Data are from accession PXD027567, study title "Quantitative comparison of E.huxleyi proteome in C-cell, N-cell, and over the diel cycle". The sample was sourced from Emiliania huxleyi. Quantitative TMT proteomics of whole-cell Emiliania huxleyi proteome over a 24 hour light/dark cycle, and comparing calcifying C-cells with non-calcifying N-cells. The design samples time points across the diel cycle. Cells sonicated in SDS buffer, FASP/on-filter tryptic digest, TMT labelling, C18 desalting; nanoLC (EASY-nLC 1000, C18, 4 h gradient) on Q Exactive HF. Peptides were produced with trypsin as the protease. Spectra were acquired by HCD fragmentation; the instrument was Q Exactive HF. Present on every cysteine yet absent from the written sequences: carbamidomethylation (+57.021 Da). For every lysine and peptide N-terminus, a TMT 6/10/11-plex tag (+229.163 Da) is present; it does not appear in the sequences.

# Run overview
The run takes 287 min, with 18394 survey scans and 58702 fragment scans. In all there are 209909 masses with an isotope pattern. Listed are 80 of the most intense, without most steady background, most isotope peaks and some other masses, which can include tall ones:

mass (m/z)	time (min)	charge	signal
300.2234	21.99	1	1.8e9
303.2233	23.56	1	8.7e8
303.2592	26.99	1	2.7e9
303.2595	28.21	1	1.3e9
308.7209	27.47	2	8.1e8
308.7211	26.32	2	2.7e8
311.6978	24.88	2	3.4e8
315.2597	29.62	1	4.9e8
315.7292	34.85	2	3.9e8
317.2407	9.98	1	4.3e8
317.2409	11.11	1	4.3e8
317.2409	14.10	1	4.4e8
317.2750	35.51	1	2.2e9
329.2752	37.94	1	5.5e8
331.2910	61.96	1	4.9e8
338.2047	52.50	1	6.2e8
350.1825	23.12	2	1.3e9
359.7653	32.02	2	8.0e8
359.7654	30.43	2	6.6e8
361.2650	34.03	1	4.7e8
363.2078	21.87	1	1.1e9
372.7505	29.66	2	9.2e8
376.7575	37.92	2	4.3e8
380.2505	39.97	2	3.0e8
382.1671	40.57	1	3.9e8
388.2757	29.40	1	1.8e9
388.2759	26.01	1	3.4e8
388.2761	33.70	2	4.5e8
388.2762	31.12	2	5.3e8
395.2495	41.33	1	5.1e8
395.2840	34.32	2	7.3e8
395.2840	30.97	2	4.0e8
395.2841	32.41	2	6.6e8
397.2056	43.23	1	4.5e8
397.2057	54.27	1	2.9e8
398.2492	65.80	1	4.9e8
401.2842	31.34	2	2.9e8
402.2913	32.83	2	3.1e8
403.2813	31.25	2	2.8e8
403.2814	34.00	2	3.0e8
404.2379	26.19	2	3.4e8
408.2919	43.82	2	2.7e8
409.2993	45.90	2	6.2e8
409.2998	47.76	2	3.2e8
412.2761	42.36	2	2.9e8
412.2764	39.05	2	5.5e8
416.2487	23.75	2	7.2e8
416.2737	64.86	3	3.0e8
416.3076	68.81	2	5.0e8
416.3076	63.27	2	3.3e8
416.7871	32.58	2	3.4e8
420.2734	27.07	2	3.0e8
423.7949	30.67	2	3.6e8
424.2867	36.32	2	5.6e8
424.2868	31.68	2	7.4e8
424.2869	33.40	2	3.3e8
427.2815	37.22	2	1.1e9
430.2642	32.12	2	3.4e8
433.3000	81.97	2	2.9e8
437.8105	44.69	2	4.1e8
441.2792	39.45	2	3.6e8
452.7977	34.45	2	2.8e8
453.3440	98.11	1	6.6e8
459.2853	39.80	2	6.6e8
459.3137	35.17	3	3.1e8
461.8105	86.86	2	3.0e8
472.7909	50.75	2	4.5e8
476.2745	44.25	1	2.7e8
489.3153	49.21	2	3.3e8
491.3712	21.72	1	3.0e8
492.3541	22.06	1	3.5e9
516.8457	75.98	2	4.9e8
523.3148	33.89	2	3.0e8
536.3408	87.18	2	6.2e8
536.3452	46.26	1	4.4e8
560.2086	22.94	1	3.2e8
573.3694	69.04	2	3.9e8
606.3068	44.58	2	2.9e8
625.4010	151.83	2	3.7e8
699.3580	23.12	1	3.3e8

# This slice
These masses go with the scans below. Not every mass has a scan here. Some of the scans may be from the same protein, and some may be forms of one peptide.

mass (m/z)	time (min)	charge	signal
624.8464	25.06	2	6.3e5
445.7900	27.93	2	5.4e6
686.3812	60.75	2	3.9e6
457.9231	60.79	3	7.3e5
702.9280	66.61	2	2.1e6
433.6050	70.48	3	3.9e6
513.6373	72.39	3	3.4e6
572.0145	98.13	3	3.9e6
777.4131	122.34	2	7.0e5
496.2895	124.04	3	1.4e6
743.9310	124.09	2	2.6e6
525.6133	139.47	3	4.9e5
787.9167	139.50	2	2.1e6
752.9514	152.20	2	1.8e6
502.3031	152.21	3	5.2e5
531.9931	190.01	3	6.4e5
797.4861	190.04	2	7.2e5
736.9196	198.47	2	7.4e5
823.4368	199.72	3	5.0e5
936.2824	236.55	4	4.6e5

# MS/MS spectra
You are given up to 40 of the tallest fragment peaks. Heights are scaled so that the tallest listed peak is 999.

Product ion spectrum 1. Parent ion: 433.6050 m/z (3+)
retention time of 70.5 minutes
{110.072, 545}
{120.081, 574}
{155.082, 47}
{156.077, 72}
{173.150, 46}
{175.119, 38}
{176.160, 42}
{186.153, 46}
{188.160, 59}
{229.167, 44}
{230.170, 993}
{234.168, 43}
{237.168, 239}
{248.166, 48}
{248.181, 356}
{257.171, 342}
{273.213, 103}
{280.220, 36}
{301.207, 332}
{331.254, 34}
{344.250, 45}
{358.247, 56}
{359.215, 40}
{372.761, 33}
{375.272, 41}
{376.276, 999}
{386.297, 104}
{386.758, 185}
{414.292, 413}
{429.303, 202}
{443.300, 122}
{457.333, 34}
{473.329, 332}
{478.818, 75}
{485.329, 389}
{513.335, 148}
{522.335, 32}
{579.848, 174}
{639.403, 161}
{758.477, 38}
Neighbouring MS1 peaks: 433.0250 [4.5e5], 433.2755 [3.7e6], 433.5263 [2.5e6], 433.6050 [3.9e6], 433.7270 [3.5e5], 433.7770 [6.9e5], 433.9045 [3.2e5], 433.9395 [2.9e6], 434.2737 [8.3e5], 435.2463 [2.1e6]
Call: AIAPGFHK
Certainty: 0.99
From: Cytochrome P450 (EHUX00137_LOCUS42481, A0A7S3TQG1)
Peak labels: immonium H (110.07); immonium F (120.08); internal PG (155.08); tag ion (230.17); y2^2 (257.17); a1 (273.21); b1 (301.21); y4^2 (359.22); y1 (376.28); a2 (386.30); b2 (414.29); a3 (457.33); b3 (485.33); y2 (513.34); b5 (639.40)

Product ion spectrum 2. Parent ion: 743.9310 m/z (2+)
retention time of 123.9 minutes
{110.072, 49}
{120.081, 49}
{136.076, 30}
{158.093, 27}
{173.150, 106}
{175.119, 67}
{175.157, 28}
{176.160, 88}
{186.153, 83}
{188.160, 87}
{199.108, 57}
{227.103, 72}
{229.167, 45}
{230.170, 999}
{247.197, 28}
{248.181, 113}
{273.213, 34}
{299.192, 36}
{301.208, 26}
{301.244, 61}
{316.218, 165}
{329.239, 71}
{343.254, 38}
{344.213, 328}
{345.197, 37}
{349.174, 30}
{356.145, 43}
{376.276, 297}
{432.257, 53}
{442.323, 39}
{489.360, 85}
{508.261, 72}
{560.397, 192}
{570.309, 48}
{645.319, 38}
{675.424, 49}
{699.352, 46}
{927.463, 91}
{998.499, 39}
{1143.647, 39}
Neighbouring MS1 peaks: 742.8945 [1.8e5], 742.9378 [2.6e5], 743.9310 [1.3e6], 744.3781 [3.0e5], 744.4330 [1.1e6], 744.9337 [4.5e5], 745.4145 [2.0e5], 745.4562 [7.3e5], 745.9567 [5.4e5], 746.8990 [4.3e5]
Call: NPEELDALK
Certainty: 0.99
From: Cytochrome P450 (EHUX00137_LOCUS42481, A0A7S3TQG1)
Peak labels: tag ion (230.17); a1 (316.22); b1 (344.21); internal PEE (356.15); y1 (376.28); y2 (489.36); y3 (560.40); b3 (570.31); y4 (675.42); b4 (699.35); b6 (927.46); b7 (998.50); y8 (1143.65)

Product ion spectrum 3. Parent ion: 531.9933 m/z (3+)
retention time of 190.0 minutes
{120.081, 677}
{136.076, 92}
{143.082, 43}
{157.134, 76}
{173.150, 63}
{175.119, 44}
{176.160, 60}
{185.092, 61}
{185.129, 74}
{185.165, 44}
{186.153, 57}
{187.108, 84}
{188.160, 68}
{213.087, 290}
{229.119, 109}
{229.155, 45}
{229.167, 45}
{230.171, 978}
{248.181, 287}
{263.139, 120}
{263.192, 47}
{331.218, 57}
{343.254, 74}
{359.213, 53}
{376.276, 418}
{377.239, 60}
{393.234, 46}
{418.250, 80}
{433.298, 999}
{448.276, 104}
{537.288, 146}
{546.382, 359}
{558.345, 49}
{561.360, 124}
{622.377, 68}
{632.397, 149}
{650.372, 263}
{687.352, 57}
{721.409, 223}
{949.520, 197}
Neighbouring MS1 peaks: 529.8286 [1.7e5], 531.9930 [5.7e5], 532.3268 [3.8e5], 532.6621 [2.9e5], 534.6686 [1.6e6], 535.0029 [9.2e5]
Call: YGSLALDVIGK
Certainty: 0.99
From: Cytochrome P450 (EHUX00137_LOCUS42481, A0A7S3TQG1)
Peak labels: immonium Y (136.08); tag ion (230.17); y1 (376.28); b1 (393.23); y2 (433.30); b3 (537.29); y3 (546.38); a4 (622.38); b4 (650.37); b5 (721.41); b7 (949.52)

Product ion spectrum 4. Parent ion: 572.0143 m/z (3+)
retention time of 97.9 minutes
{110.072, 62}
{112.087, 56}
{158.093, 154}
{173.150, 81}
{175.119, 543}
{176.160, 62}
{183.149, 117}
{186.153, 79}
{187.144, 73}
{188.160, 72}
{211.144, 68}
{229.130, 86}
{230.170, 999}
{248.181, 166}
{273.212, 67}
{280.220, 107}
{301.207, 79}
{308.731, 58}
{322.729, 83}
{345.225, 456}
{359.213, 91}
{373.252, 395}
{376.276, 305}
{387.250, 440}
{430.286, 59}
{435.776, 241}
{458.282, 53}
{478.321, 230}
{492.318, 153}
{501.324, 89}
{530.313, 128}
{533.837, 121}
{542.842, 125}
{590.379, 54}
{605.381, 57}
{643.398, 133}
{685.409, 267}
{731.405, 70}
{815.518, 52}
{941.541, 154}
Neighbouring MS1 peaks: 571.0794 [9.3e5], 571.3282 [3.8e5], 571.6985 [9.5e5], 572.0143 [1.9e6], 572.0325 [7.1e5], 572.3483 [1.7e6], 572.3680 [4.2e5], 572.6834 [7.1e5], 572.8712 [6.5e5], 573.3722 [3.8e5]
Call: KGEPLTLGDVAR
Certainty: 0.99
From: Cytochrome P450 (EHUX00137_LOCUS42481, A0A7S3TQG1)
Peak labels: immonium R-NH3 (112.09); y1-NH3 (158.09); y1 (175.12); internal PL-CO (183.15); internal PL (211.14); y2-NH3 (229.13); tag ion (230.17); b2^2 (322.73); y3 (345.23); b3^2 (387.25); b4^2 (435.78); b5^2 (492.32); b6-H2O^2 (533.84); b6^2 (542.84); b7-H2O^2 (590.38); b9^2 (685.41); y7 (731.41); y9 (941.54)

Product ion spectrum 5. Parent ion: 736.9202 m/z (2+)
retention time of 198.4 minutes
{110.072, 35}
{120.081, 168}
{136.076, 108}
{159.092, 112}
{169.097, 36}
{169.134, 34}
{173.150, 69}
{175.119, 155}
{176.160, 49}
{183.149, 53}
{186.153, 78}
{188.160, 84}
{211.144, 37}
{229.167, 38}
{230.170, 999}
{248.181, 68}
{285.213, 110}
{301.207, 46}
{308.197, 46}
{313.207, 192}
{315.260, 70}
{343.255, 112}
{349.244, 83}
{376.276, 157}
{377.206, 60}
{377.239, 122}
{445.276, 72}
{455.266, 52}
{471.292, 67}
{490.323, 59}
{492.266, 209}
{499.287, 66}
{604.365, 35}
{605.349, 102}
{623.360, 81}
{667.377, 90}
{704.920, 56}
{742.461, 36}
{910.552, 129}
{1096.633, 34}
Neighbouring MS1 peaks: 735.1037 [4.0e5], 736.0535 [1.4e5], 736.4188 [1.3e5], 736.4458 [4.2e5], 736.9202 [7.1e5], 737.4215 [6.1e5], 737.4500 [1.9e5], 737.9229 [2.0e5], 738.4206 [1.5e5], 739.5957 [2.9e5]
Call: M[Oxidation]WPAPPLFIR
Certainty: 0.75
From: Cytochrome P450 (EHUX00137_LOCUS42481, A0A7S3TQG1), if the peptide is right
Peak labels: immonium F (120.08); immonium W (159.09); y1 (175.12); tag ion (230.17); b1 (377.21); b2-CH4SO (499.29); b4-CH4SO (667.38); p-CH4SO^2 (704.92); y6 (742.46); y8 (910.55); y9 (1096.63)

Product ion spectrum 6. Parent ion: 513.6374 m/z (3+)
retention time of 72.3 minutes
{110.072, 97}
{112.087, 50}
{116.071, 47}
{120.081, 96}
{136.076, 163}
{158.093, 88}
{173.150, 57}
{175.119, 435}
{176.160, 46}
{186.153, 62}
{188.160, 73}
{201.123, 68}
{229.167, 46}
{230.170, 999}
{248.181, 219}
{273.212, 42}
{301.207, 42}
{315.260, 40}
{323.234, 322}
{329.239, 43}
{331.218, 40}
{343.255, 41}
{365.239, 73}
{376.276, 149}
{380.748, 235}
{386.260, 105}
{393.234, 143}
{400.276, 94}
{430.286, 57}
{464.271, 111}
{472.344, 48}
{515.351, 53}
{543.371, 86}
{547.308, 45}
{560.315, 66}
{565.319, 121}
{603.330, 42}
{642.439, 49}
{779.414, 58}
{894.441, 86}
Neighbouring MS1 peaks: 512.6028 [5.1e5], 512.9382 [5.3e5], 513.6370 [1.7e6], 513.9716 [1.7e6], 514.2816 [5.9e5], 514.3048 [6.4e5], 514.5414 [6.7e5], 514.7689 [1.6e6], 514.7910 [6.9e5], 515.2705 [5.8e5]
Call: YATVDDIKR
Certainty: 0.99
From: Cytochrome P450 (EHUX00137_LOCUS42481, A0A7S3TQG1)
Peak labels: immonium R-NH3 (112.09); immonium Y (136.08); y1-NH3 (158.09); y1 (175.12); internal TV (201.12); tag ion (230.17); y3^2 (323.23); a1 (365.24); y4^2 (380.75); b1 (393.23); b2 (464.27); y2-NH3 (515.35); b3-H2O (547.31); b3 (565.32); b5 (779.41); b6 (894.44)

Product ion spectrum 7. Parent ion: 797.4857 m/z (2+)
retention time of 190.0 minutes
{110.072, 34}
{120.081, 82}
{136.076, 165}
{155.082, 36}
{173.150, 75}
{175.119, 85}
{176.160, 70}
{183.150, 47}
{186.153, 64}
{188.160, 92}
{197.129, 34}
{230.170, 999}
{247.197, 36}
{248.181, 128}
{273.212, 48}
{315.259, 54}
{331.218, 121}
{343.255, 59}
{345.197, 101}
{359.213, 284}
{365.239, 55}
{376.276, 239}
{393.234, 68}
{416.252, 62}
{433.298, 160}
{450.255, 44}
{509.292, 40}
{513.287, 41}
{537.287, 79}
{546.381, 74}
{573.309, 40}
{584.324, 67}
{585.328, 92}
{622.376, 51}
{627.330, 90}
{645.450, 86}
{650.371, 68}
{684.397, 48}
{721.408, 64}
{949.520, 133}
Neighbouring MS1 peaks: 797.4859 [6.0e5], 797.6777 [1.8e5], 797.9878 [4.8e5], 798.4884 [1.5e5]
The same neutral mass as scan 3, at another charge and at about the same time. Recurring here: scan 3's b1, b3, b4, b5, b7, y1, y2 and y3.
Call: YGSLALDVIGK
Certainty: 0.99
From: Cytochrome P450 (EHUX00137_LOCUS42481, A0A7S3TQG1)
Peak labels: immonium Y (136.08); tag ion (230.17); a1 (365.24); y1 (376.28); b1 (393.23); y2 (433.30); b2 (450.26); a3 (509.29); b3 (537.29); y3 (546.38); a4 (622.38); y4 (645.45); b4 (650.37); b5 (721.41); b7 (949.52)

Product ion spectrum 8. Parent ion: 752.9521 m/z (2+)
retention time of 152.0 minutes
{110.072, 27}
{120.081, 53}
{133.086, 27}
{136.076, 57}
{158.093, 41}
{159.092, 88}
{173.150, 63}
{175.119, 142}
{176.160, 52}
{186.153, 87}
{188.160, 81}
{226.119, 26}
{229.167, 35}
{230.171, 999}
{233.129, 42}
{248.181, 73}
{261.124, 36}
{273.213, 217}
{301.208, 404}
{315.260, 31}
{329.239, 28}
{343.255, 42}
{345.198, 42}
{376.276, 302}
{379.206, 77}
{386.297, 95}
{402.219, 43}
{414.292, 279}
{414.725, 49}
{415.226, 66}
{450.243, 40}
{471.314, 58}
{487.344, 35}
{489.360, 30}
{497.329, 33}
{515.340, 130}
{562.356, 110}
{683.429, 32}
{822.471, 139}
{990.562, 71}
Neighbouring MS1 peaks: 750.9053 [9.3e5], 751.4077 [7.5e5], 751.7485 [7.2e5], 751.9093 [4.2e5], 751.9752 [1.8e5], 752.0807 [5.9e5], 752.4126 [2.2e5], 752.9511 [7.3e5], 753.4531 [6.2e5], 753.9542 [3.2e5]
Call: ALTPAPYWK
Certainty: 0.99
From: Cytochrome P450 (EHUX00137_LOCUS42481, A0A7S3TQG1)
Peak labels: immonium Y (136.08); immonium W (159.09); tag ion (230.17); internal PY-CO (233.13); internal PY (261.12); a1 (273.21); b1 (301.21); y1 (376.28); a2 (386.30); b2 (414.29); a3 (487.34); b3-H2O (497.33); b3 (515.34); y2 (562.36); b5 (683.43); y4 (822.47); y6 (990.56)

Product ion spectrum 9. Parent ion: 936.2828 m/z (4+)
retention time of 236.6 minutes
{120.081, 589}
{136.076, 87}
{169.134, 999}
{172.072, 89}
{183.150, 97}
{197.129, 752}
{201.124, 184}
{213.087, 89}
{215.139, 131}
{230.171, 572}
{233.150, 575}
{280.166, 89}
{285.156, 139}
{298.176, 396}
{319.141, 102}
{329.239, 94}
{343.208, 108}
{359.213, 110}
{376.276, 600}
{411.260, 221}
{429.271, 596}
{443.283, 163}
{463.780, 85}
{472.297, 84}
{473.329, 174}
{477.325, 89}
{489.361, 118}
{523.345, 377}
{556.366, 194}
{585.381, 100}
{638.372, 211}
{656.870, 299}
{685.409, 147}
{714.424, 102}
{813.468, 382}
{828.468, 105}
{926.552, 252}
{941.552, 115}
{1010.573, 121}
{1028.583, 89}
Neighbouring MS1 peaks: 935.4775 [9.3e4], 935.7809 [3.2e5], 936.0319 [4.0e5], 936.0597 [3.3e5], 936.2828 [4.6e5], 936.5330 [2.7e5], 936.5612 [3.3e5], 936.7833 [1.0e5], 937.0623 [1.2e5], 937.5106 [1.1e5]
Call: VNIEQIFGNIPAPDKAPLAAADVEGLDFK via the M+2 peak
Certainty: 0.90
From: Cytochrome P450 (EHUX00137_LOCUS42481, A0A7S3TQG1)
Peak labels: immonium F (120.08); tag ion (230.17); internal GNI (285.16); internal FGN (319.14); b1 (329.24); y1 (376.28); b2 (443.28); y2 (523.35); b3 (556.37); y3 (638.37); b4 (685.41); b5 (813.47); b6 (926.55)

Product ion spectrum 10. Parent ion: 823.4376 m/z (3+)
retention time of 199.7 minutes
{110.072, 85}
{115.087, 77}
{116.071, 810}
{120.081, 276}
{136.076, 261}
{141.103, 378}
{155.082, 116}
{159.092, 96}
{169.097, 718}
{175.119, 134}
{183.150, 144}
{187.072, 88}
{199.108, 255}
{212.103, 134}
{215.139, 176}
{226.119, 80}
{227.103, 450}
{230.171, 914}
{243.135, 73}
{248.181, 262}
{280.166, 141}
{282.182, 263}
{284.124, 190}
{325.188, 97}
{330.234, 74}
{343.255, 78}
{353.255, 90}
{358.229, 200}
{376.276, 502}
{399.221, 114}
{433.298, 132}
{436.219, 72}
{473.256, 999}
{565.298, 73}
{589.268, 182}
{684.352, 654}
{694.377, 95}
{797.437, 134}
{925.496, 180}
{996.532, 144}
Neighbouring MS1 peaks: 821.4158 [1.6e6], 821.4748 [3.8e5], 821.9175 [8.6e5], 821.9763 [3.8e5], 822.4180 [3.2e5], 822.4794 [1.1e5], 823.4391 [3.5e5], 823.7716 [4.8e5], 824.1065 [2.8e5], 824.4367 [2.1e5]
Call: QDPNLQAPEPEGPALGEPALVP
Certainty: 0.90
From: Cytochrome P450 (EHUX00137_LOCUS42481, A0A7S3TQG1)
Peak labels: y1 (116.07); y2 (215.14); internal GPA (226.12); tag ion (230.17); internal PAL (282.18); internal PEG (284.12); internal PNL (325.19); a1 (330.23); b1 (358.23); b2 (473.26); internal PEGPAL (565.30); b4 (684.35); b5 (797.44); b6 (925.50); b7 (996.53)

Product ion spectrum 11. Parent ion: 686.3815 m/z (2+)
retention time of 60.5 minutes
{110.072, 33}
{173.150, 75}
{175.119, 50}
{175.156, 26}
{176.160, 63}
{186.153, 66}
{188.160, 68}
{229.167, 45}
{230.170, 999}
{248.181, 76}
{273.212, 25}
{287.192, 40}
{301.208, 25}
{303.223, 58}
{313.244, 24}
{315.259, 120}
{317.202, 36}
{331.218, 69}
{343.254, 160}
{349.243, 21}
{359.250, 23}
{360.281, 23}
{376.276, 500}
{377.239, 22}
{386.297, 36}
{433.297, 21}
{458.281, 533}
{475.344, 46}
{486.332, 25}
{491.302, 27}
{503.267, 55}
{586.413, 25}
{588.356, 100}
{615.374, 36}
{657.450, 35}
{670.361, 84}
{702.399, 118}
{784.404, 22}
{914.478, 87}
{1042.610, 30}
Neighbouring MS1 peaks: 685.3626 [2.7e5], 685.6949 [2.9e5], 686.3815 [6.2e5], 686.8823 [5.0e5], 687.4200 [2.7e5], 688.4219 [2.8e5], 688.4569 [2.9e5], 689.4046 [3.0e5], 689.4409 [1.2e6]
Call: LDPDNPDK
Certainty: 0.99
From: Cytochrome P450 (EHUX00137_LOCUS42481, A0A7S3TQG1)
Peak labels: tag ion (230.17); a1 (315.26); b1 (343.25); y1-NH3 (359.25); y1 (376.28); b2 (458.28); y2 (491.30); y3 (588.36); b4 (670.36); y4 (702.40); b5 (784.40); y6 (914.48)

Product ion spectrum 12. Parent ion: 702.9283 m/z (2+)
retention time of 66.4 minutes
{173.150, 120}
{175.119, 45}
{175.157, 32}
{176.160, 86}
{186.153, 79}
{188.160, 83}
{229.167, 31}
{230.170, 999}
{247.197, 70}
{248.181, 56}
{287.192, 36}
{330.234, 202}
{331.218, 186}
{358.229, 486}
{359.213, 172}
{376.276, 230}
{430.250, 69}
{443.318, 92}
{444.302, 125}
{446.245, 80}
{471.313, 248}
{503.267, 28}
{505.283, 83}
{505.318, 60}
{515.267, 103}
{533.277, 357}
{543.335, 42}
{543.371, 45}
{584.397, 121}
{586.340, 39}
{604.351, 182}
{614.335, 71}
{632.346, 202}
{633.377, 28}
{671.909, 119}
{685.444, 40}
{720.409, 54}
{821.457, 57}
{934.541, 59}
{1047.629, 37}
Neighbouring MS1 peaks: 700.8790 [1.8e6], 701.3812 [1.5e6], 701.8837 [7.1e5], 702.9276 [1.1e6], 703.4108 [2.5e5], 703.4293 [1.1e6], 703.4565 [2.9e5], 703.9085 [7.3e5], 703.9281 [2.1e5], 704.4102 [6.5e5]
Call: QILTSQEK
Certainty: 0.99
From: Cytochrome P450 (EHUX00137_LOCUS42481, A0A7S3TQG1)
Peak labels: tag ion (230.17); a1 (330.23); b1 (358.23); y1 (376.28); a2 (443.32); b2 (471.31); y2 (505.32); b3 (584.40); y3 (633.38); b4 (685.44); y4 (720.41); y5 (821.46); y6 (934.54); y7 (1047.63)

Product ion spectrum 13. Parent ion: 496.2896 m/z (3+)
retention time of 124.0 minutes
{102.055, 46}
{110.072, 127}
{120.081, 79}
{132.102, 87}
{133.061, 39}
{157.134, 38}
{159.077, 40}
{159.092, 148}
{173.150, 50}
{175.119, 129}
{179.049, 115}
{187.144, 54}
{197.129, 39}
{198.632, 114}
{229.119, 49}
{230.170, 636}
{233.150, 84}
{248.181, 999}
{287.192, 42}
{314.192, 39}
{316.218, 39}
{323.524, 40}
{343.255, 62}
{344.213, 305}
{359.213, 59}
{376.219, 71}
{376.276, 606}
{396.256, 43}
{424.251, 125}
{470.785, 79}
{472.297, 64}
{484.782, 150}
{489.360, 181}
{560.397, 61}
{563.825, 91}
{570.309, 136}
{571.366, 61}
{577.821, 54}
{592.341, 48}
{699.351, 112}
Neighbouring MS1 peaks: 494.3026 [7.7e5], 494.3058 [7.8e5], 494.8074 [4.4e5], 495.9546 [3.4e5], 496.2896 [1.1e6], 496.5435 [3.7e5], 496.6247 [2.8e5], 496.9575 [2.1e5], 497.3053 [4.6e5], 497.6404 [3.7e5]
Same neutral mass as scan 2, in a different charge state and at about the same time. Recurring here: scan 2's b1, b3, b4, y1, y2 and y3.
Call: NPEELDALK
Certainty: 0.99
From: Cytochrome P450 (EHUX00137_LOCUS42481, A0A7S3TQG1)
Peak labels: immonium E (102.06); tag ion (230.17); a1 (316.22); b1 (344.21); y1 (376.28); y2 (489.36); y3 (560.40); b3 (570.31); b4 (699.35)

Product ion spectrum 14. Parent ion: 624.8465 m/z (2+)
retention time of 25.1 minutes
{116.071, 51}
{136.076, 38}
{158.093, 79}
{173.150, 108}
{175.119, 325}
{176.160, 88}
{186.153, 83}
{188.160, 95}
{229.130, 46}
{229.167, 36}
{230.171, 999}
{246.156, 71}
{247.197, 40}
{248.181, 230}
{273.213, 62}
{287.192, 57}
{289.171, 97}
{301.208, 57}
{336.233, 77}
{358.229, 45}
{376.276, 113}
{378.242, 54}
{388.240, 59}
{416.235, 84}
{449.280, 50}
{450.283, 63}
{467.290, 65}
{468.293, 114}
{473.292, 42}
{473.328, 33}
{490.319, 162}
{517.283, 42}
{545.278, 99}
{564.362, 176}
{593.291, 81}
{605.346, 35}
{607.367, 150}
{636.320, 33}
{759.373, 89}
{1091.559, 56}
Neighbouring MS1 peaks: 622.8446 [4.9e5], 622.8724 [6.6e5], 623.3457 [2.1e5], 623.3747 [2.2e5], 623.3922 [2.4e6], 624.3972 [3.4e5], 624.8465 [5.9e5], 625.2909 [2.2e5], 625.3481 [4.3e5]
Call: GEEVDNK
Certainty: 0.99
From: Cytochrome P450 (EHUX00137_LOCUS42481, A0A7S3TQG1)
Peak labels: tag ion (230.17); b1 (287.19); y1 (376.28); a2 (388.24); b2 (416.24); y2-NH3 (473.29); y2 (490.32); a3 (517.28); b3 (545.28); y3 (605.35); b5 (759.37)

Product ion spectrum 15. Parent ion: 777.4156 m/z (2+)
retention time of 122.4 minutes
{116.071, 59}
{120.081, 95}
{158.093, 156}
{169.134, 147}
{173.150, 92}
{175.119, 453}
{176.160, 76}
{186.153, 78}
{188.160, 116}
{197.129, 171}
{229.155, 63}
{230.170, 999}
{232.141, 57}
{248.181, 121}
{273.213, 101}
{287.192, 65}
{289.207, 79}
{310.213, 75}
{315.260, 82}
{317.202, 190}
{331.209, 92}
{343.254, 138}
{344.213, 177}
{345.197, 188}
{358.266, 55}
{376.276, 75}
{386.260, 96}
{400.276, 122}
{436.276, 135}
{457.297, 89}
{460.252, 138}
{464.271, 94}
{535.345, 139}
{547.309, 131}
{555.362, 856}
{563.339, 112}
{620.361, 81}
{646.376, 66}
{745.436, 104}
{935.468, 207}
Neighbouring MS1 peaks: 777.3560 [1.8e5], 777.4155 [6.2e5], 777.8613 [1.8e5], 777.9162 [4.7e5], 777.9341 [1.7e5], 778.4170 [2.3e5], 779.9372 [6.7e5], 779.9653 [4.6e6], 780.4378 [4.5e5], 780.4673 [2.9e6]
Call: SFM[Oxidation]VSSDPVIAR
Certainty: 0.55
From: Cytochrome P450 (EHUX00137_LOCUS42481, A0A7S3TQG1), if the peptide is right
Peak labels: immonium F (120.08); y1-NH3 (158.09); y1 (175.12); tag ion (230.17); a1 (289.21); internal PVI (310.21); b1 (317.20); a2 (436.28); b2 (464.27); b3-CH4SO (547.31); y5 (555.36); b4-CH4SO (646.38); b7-CH4SO (935.47)

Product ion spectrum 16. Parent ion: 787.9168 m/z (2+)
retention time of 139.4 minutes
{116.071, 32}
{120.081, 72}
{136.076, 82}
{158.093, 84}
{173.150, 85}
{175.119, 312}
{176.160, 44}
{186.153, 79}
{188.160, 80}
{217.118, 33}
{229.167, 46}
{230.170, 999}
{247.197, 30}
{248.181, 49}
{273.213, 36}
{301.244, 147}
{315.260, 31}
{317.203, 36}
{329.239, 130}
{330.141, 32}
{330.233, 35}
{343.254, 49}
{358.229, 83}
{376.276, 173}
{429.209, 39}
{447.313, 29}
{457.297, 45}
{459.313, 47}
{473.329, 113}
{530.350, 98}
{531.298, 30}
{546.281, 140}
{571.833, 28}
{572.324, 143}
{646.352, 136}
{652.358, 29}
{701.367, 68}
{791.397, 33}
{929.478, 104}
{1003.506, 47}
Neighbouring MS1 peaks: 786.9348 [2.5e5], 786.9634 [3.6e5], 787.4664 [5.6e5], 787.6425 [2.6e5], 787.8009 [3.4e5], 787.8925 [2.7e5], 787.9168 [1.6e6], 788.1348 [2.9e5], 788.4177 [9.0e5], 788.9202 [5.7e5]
Call: VQDEIDTVVGDR
Certainty: 0.99
From: Cytochrome P450 (EHUX00137_LOCUS42481, A0A7S3TQG1)
Peak labels: y1-NH3 (158.09); y1 (175.12); tag ion (230.17); a1 (301.24); b1 (329.24); y3-NH3 (330.14); y4-NH3 (429.21); b2 (457.30); b3 (572.32); y6 (646.35); b4 (701.37); b6 (929.48); y9 (1003.51)

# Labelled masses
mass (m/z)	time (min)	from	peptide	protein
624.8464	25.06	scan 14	GEEVDNK	Cytochrome P450 (A0A7S3TQG1)
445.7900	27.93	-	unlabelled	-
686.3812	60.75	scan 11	LDPDNPDK	Cytochrome P450 (A0A7S3TQG1)
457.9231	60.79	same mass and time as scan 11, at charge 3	LDPDNPDK	Cytochrome P450 (A0A7S3TQG1)
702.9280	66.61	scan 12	QILTSQEK	Cytochrome P450 (A0A7S3TQG1)
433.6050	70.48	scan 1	AIAPGFHK	Cytochrome P450 (A0A7S3TQG1)
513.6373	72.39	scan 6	YATVDDIKR	Cytochrome P450 (A0A7S3TQG1)
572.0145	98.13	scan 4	KGEPLTLGDVAR	Cytochrome P450 (A0A7S3TQG1)
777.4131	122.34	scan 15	SFM[Oxidation]VSSDPVIAR (uncertain)	Cytochrome P450 (A0A7S3TQG1), if the peptide is right
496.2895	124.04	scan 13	NPEELDALK	Cytochrome P450 (A0A7S3TQG1)
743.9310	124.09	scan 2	NPEELDALK	Cytochrome P450 (A0A7S3TQG1)
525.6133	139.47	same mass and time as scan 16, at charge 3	VQDEIDTVVGDR	Cytochrome P450 (A0A7S3TQG1)
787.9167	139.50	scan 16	VQDEIDTVVGDR	Cytochrome P450 (A0A7S3TQG1)
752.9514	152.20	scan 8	ALTPAPYWK	Cytochrome P450 (A0A7S3TQG1)
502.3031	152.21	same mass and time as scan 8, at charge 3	ALTPAPYWK	Cytochrome P450 (A0A7S3TQG1)
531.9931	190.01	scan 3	YGSLALDVIGK	Cytochrome P450 (A0A7S3TQG1)
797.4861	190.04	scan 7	YGSLALDVIGK	Cytochrome P450 (A0A7S3TQG1)
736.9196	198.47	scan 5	M[Oxidation]WPAPPLFIR (uncertain)	Cytochrome P450 (A0A7S3TQG1), if the peptide is right
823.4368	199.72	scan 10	QDPNLQAPEPEGPALGEPALVP	Cytochrome P450 (A0A7S3TQG1)
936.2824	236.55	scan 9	VNIEQIFGNIPAPDKAPLAAADVEGLDFK via the M+2 peak	Cytochrome P450 (A0A7S3TQG1)

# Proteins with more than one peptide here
- Scans 1, 2, 3, 4, 6, 7, 8, 9, 10, 11, 12, 13, 14 and 16: 12 peptides of Cytochrome P450 (EHUX00137_LOCUS42481, A0A7S3TQG1). These scans cover residues 102-109, 133-144, 148-176, 253-260, 297-307, 338-346, 383-391, 412-418, 456-476, 647-654 and 691-712 of its 712 residues. Scans 5 and 15 may belong here too.